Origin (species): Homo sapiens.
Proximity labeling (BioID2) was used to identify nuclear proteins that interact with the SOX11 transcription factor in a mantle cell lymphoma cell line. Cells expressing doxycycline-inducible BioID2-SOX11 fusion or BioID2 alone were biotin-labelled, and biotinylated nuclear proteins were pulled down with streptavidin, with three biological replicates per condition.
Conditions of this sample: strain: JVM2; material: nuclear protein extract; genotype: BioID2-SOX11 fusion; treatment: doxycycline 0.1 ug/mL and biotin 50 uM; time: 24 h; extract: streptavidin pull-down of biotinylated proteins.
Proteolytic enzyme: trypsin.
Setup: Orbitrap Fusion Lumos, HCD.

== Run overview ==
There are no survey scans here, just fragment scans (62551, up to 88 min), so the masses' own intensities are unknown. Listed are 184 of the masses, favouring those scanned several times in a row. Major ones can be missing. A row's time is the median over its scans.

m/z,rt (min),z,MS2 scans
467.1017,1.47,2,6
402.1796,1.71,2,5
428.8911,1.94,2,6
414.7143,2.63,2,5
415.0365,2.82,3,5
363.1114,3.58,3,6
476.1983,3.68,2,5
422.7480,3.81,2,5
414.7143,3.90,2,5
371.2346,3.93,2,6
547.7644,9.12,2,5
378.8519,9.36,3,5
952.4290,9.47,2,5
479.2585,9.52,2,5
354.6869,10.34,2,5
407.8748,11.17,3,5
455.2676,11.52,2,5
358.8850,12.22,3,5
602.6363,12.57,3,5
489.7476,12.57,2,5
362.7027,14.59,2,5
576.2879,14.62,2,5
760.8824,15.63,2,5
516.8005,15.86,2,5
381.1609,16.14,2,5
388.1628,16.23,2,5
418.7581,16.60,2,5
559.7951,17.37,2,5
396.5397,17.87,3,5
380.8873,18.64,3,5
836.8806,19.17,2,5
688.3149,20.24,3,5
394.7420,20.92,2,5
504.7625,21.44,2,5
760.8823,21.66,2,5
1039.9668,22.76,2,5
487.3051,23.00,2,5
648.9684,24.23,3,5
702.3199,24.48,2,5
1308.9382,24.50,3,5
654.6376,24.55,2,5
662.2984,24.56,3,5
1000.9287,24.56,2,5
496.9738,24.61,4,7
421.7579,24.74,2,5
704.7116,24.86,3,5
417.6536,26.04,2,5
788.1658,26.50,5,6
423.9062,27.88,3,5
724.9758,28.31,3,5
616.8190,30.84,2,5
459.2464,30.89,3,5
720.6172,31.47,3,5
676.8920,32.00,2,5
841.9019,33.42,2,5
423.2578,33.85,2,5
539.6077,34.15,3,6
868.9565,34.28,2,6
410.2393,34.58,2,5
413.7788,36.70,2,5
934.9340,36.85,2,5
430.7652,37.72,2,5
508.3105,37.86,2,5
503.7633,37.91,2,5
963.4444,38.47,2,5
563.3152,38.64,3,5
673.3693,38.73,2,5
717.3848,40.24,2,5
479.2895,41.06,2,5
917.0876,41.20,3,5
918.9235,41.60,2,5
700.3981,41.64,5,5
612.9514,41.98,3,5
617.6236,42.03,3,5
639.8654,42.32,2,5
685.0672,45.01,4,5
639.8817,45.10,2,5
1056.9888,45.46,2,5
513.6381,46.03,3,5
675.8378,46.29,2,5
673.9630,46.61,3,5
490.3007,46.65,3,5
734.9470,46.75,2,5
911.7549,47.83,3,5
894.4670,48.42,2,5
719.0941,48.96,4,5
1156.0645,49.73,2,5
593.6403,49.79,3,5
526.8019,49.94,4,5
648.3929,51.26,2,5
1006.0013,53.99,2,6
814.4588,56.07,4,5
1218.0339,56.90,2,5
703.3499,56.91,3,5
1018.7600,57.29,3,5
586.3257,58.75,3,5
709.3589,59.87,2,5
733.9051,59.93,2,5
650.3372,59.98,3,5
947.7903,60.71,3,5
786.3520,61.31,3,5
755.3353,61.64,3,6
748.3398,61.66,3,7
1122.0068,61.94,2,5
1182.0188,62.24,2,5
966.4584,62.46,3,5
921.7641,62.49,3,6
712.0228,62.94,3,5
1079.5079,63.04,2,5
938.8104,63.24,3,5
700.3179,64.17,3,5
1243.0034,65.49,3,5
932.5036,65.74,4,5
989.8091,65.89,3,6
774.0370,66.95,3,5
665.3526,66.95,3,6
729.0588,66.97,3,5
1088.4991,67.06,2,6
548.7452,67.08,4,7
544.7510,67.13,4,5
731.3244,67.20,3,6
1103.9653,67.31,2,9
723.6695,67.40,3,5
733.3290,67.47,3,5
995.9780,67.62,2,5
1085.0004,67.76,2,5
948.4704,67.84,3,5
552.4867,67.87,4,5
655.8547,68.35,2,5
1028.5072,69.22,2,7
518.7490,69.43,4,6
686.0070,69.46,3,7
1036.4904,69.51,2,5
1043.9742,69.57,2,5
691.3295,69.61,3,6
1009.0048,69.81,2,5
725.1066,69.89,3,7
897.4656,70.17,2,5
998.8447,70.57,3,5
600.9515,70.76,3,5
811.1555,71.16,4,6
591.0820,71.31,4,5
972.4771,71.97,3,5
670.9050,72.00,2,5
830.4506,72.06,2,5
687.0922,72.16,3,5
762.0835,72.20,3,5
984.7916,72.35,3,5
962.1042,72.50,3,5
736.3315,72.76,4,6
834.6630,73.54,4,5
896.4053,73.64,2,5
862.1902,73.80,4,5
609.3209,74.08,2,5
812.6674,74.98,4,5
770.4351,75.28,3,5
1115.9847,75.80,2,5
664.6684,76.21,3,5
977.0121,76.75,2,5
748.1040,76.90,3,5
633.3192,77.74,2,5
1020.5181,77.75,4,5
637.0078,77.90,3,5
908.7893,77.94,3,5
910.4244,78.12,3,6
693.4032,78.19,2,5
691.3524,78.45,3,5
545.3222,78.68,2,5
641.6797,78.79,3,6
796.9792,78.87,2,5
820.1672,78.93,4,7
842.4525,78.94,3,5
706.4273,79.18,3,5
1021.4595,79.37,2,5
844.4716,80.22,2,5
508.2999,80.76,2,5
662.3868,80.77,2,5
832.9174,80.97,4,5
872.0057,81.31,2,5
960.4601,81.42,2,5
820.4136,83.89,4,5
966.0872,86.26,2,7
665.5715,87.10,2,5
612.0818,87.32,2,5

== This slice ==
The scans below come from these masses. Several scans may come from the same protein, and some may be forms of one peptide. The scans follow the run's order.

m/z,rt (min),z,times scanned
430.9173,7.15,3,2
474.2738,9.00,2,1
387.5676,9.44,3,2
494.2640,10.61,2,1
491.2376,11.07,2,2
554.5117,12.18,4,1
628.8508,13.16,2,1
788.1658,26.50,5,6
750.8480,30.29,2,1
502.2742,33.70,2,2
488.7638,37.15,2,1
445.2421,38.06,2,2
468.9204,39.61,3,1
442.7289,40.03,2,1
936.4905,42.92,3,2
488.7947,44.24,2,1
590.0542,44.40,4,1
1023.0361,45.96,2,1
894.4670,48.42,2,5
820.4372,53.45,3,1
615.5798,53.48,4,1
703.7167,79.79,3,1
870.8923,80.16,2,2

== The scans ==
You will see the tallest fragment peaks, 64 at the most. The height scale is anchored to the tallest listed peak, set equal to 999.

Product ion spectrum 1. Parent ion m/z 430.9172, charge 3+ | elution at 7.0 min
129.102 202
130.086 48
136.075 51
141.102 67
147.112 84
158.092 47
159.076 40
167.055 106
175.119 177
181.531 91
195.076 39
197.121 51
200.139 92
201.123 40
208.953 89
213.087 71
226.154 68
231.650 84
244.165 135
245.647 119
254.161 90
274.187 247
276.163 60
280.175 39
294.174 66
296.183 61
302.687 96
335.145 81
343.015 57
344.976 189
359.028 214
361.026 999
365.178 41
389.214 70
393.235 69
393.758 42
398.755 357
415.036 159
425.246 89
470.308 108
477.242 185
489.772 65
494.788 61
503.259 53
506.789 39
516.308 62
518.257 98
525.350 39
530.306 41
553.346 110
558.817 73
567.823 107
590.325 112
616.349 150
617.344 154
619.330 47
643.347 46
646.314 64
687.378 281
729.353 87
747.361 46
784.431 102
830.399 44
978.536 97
Assigned peaks:
158.09: y1-17
175.12: y1
197.12: b3-17(2+)
245.65: b4-17(2+)
254.16: b4(2+)
294.17: b5-17(2+)
296.18: b2-17
302.69: b5(2+)
393.24: b3-17
425.25: precursor-17(3+)
477.24: y5
489.77: y10(2+)
494.79: b9(2+)
530.31: b10(2+)
558.82: b11(2+)
567.82: y11(2+)
590.33: y6
687.38: y7
784.43: y8
978.54: y10
Possible peptides: {"RRPPPPLSSAGR": "99%"}

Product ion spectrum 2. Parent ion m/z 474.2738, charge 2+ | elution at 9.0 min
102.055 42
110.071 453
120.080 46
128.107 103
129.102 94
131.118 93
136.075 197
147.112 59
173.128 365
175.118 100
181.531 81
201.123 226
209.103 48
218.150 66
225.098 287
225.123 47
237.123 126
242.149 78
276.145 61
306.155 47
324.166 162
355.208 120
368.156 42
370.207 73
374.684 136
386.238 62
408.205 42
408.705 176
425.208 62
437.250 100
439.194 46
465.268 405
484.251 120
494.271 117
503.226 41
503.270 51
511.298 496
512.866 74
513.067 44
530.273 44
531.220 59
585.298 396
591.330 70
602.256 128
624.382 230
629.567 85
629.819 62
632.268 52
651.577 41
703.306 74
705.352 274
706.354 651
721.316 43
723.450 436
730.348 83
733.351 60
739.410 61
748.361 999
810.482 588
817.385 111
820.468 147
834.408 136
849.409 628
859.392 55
Assigned peaks:
110.07: imm(H)
175.12: y1
225.10: b2
306.16: b3-18
324.17: b3
437.25: b4
465.27: precursor-18(2+)
494.27: y5-17
511.30: y5
624.38: y6
723.45: y7
810.48: y8
Possible peptides: {"HSVIPPAAR": "99%"}

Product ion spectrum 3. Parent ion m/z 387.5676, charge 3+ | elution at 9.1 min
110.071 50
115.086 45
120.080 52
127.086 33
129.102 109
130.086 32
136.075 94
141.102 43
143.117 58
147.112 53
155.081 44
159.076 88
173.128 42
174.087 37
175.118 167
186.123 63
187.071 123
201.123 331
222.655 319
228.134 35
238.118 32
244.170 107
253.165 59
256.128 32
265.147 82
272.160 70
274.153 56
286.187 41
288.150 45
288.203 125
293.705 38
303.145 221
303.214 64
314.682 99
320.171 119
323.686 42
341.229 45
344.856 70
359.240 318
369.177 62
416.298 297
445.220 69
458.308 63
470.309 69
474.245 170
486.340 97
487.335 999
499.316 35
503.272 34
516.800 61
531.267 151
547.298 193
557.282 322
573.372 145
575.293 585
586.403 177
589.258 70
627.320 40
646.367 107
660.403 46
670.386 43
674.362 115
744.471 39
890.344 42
Assigned peaks:
129.10: y1-18
130.09: y1-17
147.11: y1
173.13: a2
201.12: b2
244.17: y4(2+)
288.15: b4(2+)
293.71: y5(2+)
341.23: internal RAI
470.31: y4-17
474.25: internal RW[Dioxidation]V
487.34: y4
547.30: a4
557.28: b4-18
575.29: b4
586.40: y5
646.37: a5
674.36: b5
Possible peptides: {"SLRW[Dioxidation]VRAIK": "70%", "SLRW[Dioxidation]VARIK": "15%"}
These differ by one swap of neighbours.

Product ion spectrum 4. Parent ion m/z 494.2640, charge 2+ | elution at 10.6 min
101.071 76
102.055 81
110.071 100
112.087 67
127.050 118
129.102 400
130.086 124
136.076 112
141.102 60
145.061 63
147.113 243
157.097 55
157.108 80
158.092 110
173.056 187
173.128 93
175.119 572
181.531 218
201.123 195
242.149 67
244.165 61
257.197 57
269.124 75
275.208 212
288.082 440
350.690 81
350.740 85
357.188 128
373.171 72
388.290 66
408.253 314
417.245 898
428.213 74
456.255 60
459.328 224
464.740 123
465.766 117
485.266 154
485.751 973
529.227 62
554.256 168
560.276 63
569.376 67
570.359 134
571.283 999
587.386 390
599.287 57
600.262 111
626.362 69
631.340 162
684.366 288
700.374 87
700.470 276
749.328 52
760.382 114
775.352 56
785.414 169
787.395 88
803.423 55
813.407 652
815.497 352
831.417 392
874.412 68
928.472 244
Assigned peaks:
102.06: imm(E)
112.09: imm(R-17)
157.11: y1-18
158.09: y1-17
175.12: y1
357.19: b3
417.25: y3
456.26: b4
485.75: precursor-17(2+)
554.26: b5-17
571.28: b5
631.34: y5
684.37: b6
760.38: y6
785.41: a7
813.41: b7
831.42: y7
Possible peptides: {"RAEVDLER": "99%"}
Apparently also in the isolation window: GDDLQAIKK, 2+, precursor 494.28. Ions: y1 147.11, b2 173.06, y2 275.21, b3 288.08, y3 388.29, y4 459.33, b5 529.23, y5 587.39, b6 600.26, y6 700.47, y7 815.50

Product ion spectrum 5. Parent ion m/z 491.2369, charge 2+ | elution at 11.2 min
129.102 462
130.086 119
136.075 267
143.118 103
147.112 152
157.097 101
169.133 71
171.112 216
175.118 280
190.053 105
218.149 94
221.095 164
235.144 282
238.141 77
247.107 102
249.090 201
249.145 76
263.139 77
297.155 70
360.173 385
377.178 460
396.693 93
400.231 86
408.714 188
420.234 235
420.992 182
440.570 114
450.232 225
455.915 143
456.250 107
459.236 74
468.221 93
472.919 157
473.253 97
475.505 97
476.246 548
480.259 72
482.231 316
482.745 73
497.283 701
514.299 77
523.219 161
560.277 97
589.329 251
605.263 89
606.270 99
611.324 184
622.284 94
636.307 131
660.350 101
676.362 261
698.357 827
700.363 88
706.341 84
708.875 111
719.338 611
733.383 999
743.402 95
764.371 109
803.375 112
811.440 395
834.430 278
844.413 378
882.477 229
Assigned peaks:
175.12: y1
221.10: a2
249.09: b2
377.18: y3
408.71: y8-18(2+)
459.24: precursor-64(2+)
476.25: y4
482.23: precursor-18(2+)
589.33: y5
676.36: y6
733.38: y7
834.43: y8
Possible peptides: {"M[Oxidation]TGSLVSDR": "99%"}
Apparently also in the isolation window: VAISNPPQR, 2+, precursor 491.28. Ions: b2 171.11, y3 400.23, y4 497.28, y5 611.32, y6 698.36, y7 811.44, y8 882.48

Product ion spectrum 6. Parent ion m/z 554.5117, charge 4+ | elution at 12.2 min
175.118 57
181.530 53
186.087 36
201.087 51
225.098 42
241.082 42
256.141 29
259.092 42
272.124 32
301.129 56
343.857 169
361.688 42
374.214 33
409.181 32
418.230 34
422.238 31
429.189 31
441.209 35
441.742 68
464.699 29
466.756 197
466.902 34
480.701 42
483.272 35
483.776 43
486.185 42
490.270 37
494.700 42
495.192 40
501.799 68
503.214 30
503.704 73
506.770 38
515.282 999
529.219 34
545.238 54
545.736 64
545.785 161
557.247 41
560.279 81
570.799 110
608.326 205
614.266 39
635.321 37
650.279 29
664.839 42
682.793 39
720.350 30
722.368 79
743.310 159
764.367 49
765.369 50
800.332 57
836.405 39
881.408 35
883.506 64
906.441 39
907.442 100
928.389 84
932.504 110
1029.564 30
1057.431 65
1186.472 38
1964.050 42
Assigned peaks:
175.12: y1
186.09: internal QG
241.08: internal EE-18
256.14: y5(2+)
259.09: internal EE
301.13: b2
343.86: y10(3+)
361.69: y7(2+)
374.21: y4
418.23: y8(2+)
422.24: internal PPLN
429.19: b3
464.70: b8(2+)
466.76: y9(2+)
506.77: y10-17(2+)
515.28: y10(2+)
529.22: b9(2+)
557.25: b4
570.80: y11-18(2+)
608.33: y6
614.27: b5
635.32: y12-18(2+)
722.37: y7
743.31: b6
800.33: b7
928.39: b8
932.50: y9
1029.56: y10
1057.43: b9
1186.47: b10
Possible peptides: {"YHQQGEGQEEPPLNPHGAAR": "99%"}

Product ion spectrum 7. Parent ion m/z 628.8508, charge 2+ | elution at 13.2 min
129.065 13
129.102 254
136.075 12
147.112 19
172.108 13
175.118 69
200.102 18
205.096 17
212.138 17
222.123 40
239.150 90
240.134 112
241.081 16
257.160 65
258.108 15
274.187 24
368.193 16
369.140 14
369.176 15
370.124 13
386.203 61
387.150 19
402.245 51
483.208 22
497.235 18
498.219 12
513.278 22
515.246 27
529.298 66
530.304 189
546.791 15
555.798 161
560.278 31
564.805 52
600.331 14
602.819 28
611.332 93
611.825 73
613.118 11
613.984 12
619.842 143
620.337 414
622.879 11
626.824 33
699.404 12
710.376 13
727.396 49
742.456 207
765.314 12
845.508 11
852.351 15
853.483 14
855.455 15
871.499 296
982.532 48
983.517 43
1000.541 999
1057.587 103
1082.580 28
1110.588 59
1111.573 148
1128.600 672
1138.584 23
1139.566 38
Assigned peaks:
175.12: y1
239.15: b2-18
240.13: b2-17
257.16: b2
258.11: internal QE
274.19: y2
368.19: b3-18
369.14: internal QEE-18
369.18: b3-17
386.20: b3
387.15: internal QEE
402.25: y3
497.24: b4-18
498.22: b4-17
513.28: y4-17
515.25: b4
530.30: y4
555.80: y9-18(2+)
564.81: y9(2+)
619.84: precursor-18(2+)
620.34: precursor-17(2+)
699.40: a6
710.38: b6-17
727.40: b6
742.46: y6
853.48: y7-18
855.46: b7
871.50: y7
982.53: y8-18
983.52: b8
1000.54: y8
1082.58: b9
1110.59: y9-18
1111.57: y9-17
1128.60: y9
Possible peptides: {"KQEELVQQVR": "99%"}

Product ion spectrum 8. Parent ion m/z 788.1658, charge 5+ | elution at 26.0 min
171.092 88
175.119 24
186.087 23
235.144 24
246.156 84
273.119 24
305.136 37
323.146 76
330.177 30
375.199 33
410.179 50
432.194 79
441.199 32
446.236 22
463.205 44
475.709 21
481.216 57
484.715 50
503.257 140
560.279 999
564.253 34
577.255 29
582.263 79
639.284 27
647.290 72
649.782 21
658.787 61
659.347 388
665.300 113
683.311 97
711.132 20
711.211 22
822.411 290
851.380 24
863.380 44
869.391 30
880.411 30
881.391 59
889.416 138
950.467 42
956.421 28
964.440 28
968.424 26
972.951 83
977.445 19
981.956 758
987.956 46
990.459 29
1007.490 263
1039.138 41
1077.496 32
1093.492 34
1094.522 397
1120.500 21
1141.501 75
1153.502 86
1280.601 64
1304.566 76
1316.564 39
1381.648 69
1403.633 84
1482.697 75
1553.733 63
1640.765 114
Assigned peaks: nothing assigned
Possible peptides: no reliable match

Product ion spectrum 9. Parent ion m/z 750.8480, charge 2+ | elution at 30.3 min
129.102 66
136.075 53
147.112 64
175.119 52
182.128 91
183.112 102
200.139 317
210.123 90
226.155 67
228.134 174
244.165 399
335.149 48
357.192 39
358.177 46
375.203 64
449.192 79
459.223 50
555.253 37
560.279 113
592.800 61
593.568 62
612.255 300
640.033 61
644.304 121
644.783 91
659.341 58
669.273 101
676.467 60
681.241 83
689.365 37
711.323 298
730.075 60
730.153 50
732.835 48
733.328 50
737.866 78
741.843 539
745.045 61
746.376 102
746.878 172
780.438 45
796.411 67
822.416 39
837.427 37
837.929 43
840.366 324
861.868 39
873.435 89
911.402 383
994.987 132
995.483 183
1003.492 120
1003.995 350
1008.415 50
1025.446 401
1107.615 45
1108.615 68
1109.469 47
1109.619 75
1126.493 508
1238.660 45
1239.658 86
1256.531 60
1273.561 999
Assigned peaks:
136.08: imm(Y)
175.12: y1
200.14: a2
210.12: b2-18
228.13: b2
335.15: y2
357.19: b3-18
358.18: b3-17
375.20: b3
449.19: y3
459.22: b4-17
612.26: y4
644.30: b6-17
711.32: y5
741.84: precursor-18(2+)
840.37: y6
911.40: y7
1008.42: y8-17
1025.45: y8
1109.47: y9-17
1126.49: y9
1256.53: y10-17
1273.56: y10
Possible peptides: {"QVFTNAEVYNC[Carbamidomethyl]R": "99%"}
Apparently also in the isolation window: QLVARPDVVEMHDVTAQDPK, 3+, precursor 750.05. Ions: y1 147.11, y2 244.17, b7 780.44, y8 873.44, b10 1107.62, b11 1238.66

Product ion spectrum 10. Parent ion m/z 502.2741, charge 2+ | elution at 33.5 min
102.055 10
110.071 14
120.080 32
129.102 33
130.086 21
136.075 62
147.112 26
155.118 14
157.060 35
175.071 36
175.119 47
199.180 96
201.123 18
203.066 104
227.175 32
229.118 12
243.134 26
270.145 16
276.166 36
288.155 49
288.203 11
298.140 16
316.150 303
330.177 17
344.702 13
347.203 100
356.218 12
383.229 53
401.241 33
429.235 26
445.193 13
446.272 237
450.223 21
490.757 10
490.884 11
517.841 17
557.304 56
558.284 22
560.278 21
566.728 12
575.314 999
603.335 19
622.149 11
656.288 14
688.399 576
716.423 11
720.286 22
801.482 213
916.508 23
Assigned peaks:
102.06: imm(E)
175.07: a2
175.12: y1
199.18: internal LI-28
201.12: internal DL-28
203.07: b2
227.18: internal LI
229.12: internal DL
243.13: internal IE
276.17: y2
288.16: a3
298.14: b3-18
316.15: b3
330.18: y3-17
344.70: y6(2+)
347.20: y3
356.22: internal LIE
401.24: y7(2+)
429.24: b4
446.27: y4
557.30: y5-18
575.31: y5
688.40: y6
801.48: y7
916.51: y8
Possible peptides: {"SDLIEVATR": "99%"}

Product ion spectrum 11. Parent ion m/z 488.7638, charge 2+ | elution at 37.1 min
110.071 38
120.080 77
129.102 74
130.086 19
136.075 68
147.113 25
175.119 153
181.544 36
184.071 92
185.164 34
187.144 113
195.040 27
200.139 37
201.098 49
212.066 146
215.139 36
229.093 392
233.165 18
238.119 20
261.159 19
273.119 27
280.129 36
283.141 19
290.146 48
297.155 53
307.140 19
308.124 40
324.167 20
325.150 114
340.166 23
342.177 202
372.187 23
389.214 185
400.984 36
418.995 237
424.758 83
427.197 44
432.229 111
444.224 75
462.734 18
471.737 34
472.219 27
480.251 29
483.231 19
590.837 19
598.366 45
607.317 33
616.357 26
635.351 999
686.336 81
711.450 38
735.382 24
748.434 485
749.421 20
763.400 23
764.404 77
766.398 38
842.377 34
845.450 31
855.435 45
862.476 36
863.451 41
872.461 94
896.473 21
Assigned peaks:
120.08: imm(F)
175.12: y1
201.10: a2
212.07: b2-17
229.09: b2
233.17: internal LF-28
261.16: internal LF
273.12: y2-17
290.15: y2
324.17: b3-18
325.15: b3-17
342.18: b3
372.19: y3-17
389.21: y3
472.22: b4-17
480.25: precursor-17(2+)
635.35: y5
748.43: y6
845.45: y7-17
862.48: y7
Possible peptides: {"NNLFVVDR": "99%"}

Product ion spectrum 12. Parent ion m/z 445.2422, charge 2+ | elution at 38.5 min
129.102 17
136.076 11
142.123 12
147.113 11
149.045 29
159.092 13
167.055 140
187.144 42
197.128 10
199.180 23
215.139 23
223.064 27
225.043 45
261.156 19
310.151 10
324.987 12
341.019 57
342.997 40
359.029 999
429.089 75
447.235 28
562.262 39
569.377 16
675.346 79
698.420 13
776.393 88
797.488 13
Assigned peaks:
129.10: y1-18
147.11: y1
159.09: imm(W)
187.14: a2
197.13: b2-18
215.14: b2
261.16: y2
447.24: y3
562.26: y4
675.35: y5
776.39: y6
Possible peptides: {"ITIDWNK": "99%"}

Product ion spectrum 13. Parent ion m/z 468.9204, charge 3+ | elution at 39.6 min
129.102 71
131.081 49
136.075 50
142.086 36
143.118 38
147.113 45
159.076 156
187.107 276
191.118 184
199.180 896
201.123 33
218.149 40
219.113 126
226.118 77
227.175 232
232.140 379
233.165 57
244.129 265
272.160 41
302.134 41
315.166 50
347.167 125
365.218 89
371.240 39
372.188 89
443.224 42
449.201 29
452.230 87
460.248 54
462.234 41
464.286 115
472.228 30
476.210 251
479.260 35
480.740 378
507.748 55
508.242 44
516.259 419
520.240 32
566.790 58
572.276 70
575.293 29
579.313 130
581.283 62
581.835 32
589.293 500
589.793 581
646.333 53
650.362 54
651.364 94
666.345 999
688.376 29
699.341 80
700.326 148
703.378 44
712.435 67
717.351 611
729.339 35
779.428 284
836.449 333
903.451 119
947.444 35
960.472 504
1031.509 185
Assigned peaks:
191.12: internal FA-28
199.18: a2
219.11: internal FA
227.18: b2
232.14: y2
244.13: internal GK[Carboxymethyl]
315.17: internal K[Carboxymethyl]Q
347.17: y3
372.19: internal GK[Carboxymethyl]Q
443.22: y7-18(2+)
452.23: y7(2+)
462.23: internal FAGK[Carboxymethyl]
472.23: y8-17(2+)
476.21: y4
480.74: y8(2+)
507.75: y9-17(2+)
516.26: y9(2+)
581.28: y10-17(2+)
589.29: y5
589.79: y10(2+)
646.33: y11(2+)
699.34: y6-18
700.33: y6-17
717.35: y6
903.45: y7
960.47: y8
1031.51: y9
Possible peptides: {"LIFAGK[Carboxymethyl]QLEDGR": "75%"}

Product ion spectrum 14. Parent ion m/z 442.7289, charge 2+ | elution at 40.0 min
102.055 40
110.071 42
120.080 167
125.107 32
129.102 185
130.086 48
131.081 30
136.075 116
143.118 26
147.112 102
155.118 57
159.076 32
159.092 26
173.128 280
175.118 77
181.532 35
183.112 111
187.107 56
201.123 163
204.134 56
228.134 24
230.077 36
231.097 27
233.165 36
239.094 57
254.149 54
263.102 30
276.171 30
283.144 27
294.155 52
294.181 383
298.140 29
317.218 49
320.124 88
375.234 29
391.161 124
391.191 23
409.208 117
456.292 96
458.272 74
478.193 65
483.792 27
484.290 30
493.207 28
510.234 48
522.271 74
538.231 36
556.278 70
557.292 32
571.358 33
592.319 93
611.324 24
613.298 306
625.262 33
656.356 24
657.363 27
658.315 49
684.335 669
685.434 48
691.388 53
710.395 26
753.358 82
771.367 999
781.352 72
Assigned peaks:
120.08: imm(F)
129.10: y1-18
130.09: y1-17
131.08: internal SA-28
147.11: y1
159.08: internal SA
173.13: a2
183.11: b2-18
201.12: b2
254.15: b3-18
263.10: internal FD
276.17: y2-18
294.18: y2
320.12: internal GFD
391.16: internal AGFD
409.21: y3
556.28: y4
613.30: y5
684.34: y6
753.36: y7-18
771.37: y7
Possible peptides: {"LSAGFDFK": "99%"}

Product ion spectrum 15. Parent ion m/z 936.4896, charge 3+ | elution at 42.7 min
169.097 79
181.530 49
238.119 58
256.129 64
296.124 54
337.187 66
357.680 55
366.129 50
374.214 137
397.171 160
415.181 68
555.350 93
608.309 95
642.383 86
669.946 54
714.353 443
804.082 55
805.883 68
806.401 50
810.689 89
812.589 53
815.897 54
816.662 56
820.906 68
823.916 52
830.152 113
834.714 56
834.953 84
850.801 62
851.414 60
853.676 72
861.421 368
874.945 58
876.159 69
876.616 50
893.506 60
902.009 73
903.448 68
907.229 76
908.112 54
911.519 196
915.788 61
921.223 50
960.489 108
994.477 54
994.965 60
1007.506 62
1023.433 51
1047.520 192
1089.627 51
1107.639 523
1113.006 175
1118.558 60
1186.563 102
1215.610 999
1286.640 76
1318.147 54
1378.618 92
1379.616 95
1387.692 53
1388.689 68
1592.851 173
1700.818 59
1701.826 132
Assigned peaks:
169.10: internal PA
238.12: internal SPA-18
256.13: internal SPA
357.68: y7(2+)
374.21: y4
415.18: internal PSET
555.35: b5
608.31: y12(2+)
642.38: b6
714.35: y7
861.42: y8
893.51: b9-18
911.52: b9
960.49: y9
1047.52: y10
1089.63: b11-18
1107.64: b11
1118.56: y11
1215.61: y12
1286.64: y13
1387.69: y14
1388.69: y14 M+1
1592.85: b16
1700.82: y17
Possible peptides: {"KVEVVSPATPVPSETAPASVFPQN[Deamidated]GAAR": "85%"}

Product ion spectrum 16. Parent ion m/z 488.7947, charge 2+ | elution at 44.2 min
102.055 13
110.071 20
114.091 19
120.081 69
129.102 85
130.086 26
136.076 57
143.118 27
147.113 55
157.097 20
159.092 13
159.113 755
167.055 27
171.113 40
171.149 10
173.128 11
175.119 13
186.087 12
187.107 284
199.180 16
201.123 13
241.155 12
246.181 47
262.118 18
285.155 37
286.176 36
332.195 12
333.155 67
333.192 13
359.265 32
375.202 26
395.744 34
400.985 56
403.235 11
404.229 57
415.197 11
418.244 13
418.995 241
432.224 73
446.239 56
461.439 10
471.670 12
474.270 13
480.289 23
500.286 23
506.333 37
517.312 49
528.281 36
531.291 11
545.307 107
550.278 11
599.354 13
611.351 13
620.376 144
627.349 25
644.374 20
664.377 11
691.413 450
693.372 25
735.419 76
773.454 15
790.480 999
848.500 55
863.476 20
Assigned peaks:
120.08: imm(F)
129.10: y1-18
130.09: y1-17
143.12: internal VA-28
147.11: y1
159.11: a2
171.11: internal VA
186.09: internal AN
187.11: b2
246.18: y2
262.12: internal NF
285.16: internal VAN
286.18: b3
333.16: internal ANF
359.27: y3
375.20: internal NFI
395.74: y7(2+)
432.22: internal VANF
446.24: internal ANFI
474.27: internal NFIV
506.33: y4
620.38: y5
691.41: y6
773.45: y7-17
790.48: y7
Possible peptides: {"SVVANFIVK": "99%"}

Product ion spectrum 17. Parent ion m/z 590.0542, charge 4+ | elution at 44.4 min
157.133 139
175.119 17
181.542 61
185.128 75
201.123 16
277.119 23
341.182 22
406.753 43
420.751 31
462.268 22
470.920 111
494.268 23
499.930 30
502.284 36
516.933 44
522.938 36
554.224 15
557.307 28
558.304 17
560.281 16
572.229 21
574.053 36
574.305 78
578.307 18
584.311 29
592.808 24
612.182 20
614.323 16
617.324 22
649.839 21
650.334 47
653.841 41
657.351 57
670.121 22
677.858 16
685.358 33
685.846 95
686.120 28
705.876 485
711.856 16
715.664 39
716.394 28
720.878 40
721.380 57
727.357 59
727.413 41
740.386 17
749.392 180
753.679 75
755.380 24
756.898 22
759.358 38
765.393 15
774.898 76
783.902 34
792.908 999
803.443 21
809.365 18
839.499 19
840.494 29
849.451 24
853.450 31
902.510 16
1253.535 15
Assigned peaks:
175.12: y1
420.75: b7(2+)
494.27: b8(2+)
574.05: precursor-64(4+)
574.31: precursor-64(4+) M+1
592.81: y10(2+)
617.32: y5
653.84: y12-64(2+)
685.85: y12(2+)
716.39: y6
727.36: y13-64(2+)
727.41: b6
759.36: y13(2+)
840.49: b7
853.45: y7
Possible peptides: {"KRLEEALM[Oxidation]ADM[Oxidation]LAHVEELAR": "90%"}

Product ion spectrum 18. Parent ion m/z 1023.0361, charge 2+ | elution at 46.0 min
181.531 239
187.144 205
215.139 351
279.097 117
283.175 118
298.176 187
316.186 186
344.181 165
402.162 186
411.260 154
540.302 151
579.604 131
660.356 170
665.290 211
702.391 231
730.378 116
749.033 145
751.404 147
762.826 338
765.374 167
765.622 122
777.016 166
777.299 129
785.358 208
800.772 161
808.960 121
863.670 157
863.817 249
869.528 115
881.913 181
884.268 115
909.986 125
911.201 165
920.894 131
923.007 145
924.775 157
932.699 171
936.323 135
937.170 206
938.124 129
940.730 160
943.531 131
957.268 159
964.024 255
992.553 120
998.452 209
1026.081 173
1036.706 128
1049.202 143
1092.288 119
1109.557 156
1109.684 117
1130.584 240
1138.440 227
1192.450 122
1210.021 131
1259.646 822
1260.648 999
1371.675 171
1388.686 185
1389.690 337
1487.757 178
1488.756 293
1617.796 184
Assigned peaks:
187.14: a2
215.14: b2
298.18: b3-18
316.19: b3
344.18: internal TLE
411.26: b4-18
540.30: b5-18
1259.65: y11
1260.65: y11 M+1
1388.69: y12
1487.76: y13
1488.76: y13 M+1
Possible peptides: {"TITLEVEPSDTIENVK[Carboxymethyl]AK": "35%"}

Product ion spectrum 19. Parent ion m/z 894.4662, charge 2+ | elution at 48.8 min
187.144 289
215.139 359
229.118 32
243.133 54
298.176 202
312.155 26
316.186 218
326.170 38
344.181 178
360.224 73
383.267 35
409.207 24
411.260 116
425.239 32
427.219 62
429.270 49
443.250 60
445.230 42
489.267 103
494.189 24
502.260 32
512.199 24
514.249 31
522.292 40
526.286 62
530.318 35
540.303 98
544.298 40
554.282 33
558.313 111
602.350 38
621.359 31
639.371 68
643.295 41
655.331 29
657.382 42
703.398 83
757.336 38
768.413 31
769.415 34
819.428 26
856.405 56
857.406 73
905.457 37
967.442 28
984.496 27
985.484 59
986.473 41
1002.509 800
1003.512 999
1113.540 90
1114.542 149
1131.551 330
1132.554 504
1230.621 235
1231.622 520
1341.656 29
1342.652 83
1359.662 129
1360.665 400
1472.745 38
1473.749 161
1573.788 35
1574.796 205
Assigned peaks:
187.14: a2
215.14: b2
229.12: internal EV
243.13: internal LE
298.18: b3-18
316.19: b3
326.17: internal VEP
344.18: internal TLE
360.22: y3
411.26: b4-18
429.27: b4
443.25: internal TLEV
489.27: y4
514.25: internal PSDTI
530.32: a5
540.30: b5-18
558.31: b5
602.35: y5
639.37: b6-18
643.30: internal PSDTIE
657.38: b6
703.40: y6
768.41: b7-18
905.46: y8
984.50: y9-18
985.48: y9-17
1002.51: y9
1003.51: y9 M+1
1113.54: y10-18
1131.55: y10
1230.62: y11
1341.66: y12-18
1359.66: y12
1472.75: y13
1573.79: y14
Possible peptides: {"TITLEVEPSDTIENVK": "99%"}

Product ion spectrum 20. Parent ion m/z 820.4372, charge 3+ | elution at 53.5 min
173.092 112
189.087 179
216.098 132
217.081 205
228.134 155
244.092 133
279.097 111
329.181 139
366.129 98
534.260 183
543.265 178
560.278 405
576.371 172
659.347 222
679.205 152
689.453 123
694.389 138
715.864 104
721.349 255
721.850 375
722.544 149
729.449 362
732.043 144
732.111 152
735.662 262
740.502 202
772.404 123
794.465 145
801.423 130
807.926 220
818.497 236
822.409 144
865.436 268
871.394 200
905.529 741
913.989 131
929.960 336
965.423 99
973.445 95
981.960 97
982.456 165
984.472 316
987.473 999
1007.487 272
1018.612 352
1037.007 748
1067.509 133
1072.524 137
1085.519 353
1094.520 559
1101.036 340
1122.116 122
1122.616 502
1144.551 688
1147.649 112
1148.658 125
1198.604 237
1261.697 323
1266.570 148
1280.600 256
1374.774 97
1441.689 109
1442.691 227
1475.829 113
Assigned peaks:
189.09: a2
217.08: b2
329.18: internal TIN
534.26: b10-18(2+)
543.27: b10(2+)
576.37: y5
689.45: y6
721.35: b13(2+)
721.85: b13(2+) M+1
818.50: y7
871.39: b8
905.53: y8
984.47: b9
1018.61: y9
1067.51: b10-18
1085.52: b10
1122.12: y20(2+)
1147.65: y10
1148.66: y10 M+1
1198.60: b11
1261.70: y11
1374.77: y12
1441.69: b13
1475.83: y13
Possible peptides: {"SESGERPQITINEISEITSIKK": "99%"}

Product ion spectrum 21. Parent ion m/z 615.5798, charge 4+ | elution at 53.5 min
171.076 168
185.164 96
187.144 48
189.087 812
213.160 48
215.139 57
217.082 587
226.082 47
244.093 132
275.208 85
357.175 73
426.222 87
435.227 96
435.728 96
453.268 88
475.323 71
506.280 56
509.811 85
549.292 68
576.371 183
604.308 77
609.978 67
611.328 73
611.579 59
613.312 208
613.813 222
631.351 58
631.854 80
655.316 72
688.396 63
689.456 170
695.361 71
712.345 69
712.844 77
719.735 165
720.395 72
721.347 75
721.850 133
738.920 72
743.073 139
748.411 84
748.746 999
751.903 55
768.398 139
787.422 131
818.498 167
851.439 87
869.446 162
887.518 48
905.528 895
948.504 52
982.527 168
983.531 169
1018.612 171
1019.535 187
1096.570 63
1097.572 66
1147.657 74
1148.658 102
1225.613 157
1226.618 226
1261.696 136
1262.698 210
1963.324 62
The same neutral mass as scan 20, at another charge and at about the same time. The peaks in common include scan 20's b13(2+), y5, y6, y7, y8, y9, y10 and y11.
Assigned peaks:
187.14: internal IT-28
189.09: a2
215.14: internal IT
217.08: b2
226.08: internal NE-18
244.09: internal NE
275.21: y2
357.18: internal INE
453.27: y8(2+)
475.32: y4
509.81: y9(2+)
576.37: y5
611.33: precursor-17(4+)
611.58: precursor-17(4+) M+1
631.35: y11(2+)
631.85: y11(2+) M+1
689.46: y6
712.35: b13-18(2+)
712.84: b13-18(2+) M+1
721.35: b13(2+)
748.41: y20(3+)
818.50: y7
887.52: y8-18
905.53: y8
1018.61: y9
1147.66: y10
1148.66: y10 M+1
1261.70: y11
1262.70: y11 M+1
Possible peptides: {"SESGERPQITINEISEITSIKK": "90%"}

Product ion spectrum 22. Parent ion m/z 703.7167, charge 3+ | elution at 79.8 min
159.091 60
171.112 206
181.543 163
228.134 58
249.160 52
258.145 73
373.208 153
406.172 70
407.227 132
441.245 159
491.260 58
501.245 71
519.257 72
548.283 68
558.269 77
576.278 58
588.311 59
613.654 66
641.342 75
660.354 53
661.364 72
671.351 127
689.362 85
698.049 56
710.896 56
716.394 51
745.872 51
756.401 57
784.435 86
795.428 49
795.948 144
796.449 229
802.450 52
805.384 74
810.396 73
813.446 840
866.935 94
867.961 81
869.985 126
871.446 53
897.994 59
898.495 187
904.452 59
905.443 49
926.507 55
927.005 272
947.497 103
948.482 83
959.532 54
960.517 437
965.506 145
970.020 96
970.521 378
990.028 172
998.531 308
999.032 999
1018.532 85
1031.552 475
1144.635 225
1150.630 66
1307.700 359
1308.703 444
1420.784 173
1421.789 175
Assigned peaks:
171.11: b2
258.15: b3
373.21: y3
407.23: y7(2+)
441.25: internal PTNK
491.26: a6
501.25: b6-18
519.26: b6
548.28: a7
558.27: b7-18
576.28: b7
661.36: a8
671.35: b8-18
689.36: b8
698.05: precursor-17(3+)
710.90: y12(2+)
716.39: y6
784.44: b9-18
795.95: y14(2+)
796.45: y14(2+) M+1
802.45: b9
813.45: y7
897.99: y16(2+)
926.51: y17(2+)
947.50: b10-18
960.52: y8
965.51: b10
970.02: y18(2+)
998.53: y19(2+)
1031.55: y9
1144.64: y10
1307.70: y11
1308.70: y11 M+1
1420.78: y12
1421.79: y12 M+1
Possible peptides: {"IGSGGFGLIYLAFPTNKPEK": "99%"}

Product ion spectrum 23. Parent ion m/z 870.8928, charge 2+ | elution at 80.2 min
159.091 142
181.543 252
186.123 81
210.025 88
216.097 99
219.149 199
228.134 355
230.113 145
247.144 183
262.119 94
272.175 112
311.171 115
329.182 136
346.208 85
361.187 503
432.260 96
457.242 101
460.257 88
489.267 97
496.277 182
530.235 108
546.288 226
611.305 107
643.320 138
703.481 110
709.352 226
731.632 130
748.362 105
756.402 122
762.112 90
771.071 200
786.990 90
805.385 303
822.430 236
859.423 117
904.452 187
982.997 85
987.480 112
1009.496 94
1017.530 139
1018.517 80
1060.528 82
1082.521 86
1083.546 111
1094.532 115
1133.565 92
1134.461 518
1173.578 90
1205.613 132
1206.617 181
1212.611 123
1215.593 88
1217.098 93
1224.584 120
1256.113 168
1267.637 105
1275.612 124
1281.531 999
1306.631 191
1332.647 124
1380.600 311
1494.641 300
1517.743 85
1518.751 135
Assigned peaks: nothing assigned
Possible peptides: no reliable match

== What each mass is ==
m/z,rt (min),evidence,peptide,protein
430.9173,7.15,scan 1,RRPPPPLSSAGR,ARID1B
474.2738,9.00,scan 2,HSVIPPAAR,BAZ1B
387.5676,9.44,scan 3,SLRW[Dioxidation]VRAIK (uncertain),"TTN, if the peptide is right"
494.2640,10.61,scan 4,RAEVDLER,CXXC1 (or a close relative)
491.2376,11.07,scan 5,M[Oxidation]TGSLVSDR,KAT5
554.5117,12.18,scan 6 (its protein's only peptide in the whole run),YHQQGEGQEEPPLNPHGAAR,KMT2B (rests on one peptide)
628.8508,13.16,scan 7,KQEELVQQVR,MBD3
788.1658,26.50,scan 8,not assigned,-
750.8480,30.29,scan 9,QVFTNAEVYNC[Carbamidomethyl]R,BAZ1B
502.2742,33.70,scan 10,SDLIEVATR,BAZ1B
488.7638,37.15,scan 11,NNLFVVDR,ARID1B
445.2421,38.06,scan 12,ITIDWNK,MBIP
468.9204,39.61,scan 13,LIFAGK[Carboxymethyl]QLEDGR (uncertain),"RPS27A (or a close relative), if the peptide is right"
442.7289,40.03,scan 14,LSAGFDFK,ZNF800
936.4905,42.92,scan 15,KVEVVSPATPVPSETAPASVFPQN[Deamidated]GAAR,KAT5
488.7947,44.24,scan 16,SVVANFIVK,PDS5A
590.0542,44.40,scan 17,KRLEEALM[Oxidation]ADM[Oxidation]LAHVEELAR,MBD3
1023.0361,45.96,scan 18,TITLEVEPSDTIENVK[Carboxymethyl]AK (only a guess),"RPS27A (or a close relative), if the peptide is right"
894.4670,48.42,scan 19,TITLEVEPSDTIENVK,RPS27A (or a close relative)
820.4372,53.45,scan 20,SESGERPQITINEISEITSIKK,KAT5
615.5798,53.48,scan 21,SESGERPQITINEISEITSIKK,KAT5
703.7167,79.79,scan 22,IGSGGFGLIYLAFPTNKPEK,VRK2
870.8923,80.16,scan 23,not assigned,-

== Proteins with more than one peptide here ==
- Scans 1 and 11: 2 peptides of AT-rich interactive domain-containing protein 1B (ARID1B, Q8NFD5). These scans cover residues 1865-1872 and 1914-1925 of its 2319 residues.
- Scans 2, 9 and 10: 3 peptides of Tyrosine-protein kinase BAZ1B (BAZ1B, Q9UIG0). These scans cover residues 1057-1065, 1292-1300 and 1410-1421 of its 1483 residues.
- Scans 5, 15, 20 and 21: 3 peptides of Histone acetyltransferase KAT5 (KAT5, Q92993). These scans cover residues 150-177, 212-220 and 431-452 of its 513 residues.
- Scans 7 and 17: 2 peptides of Methyl-CpG-binding domain protein 3 (MBD3, O95983). These scans cover residues 227-256 of its 291 residues.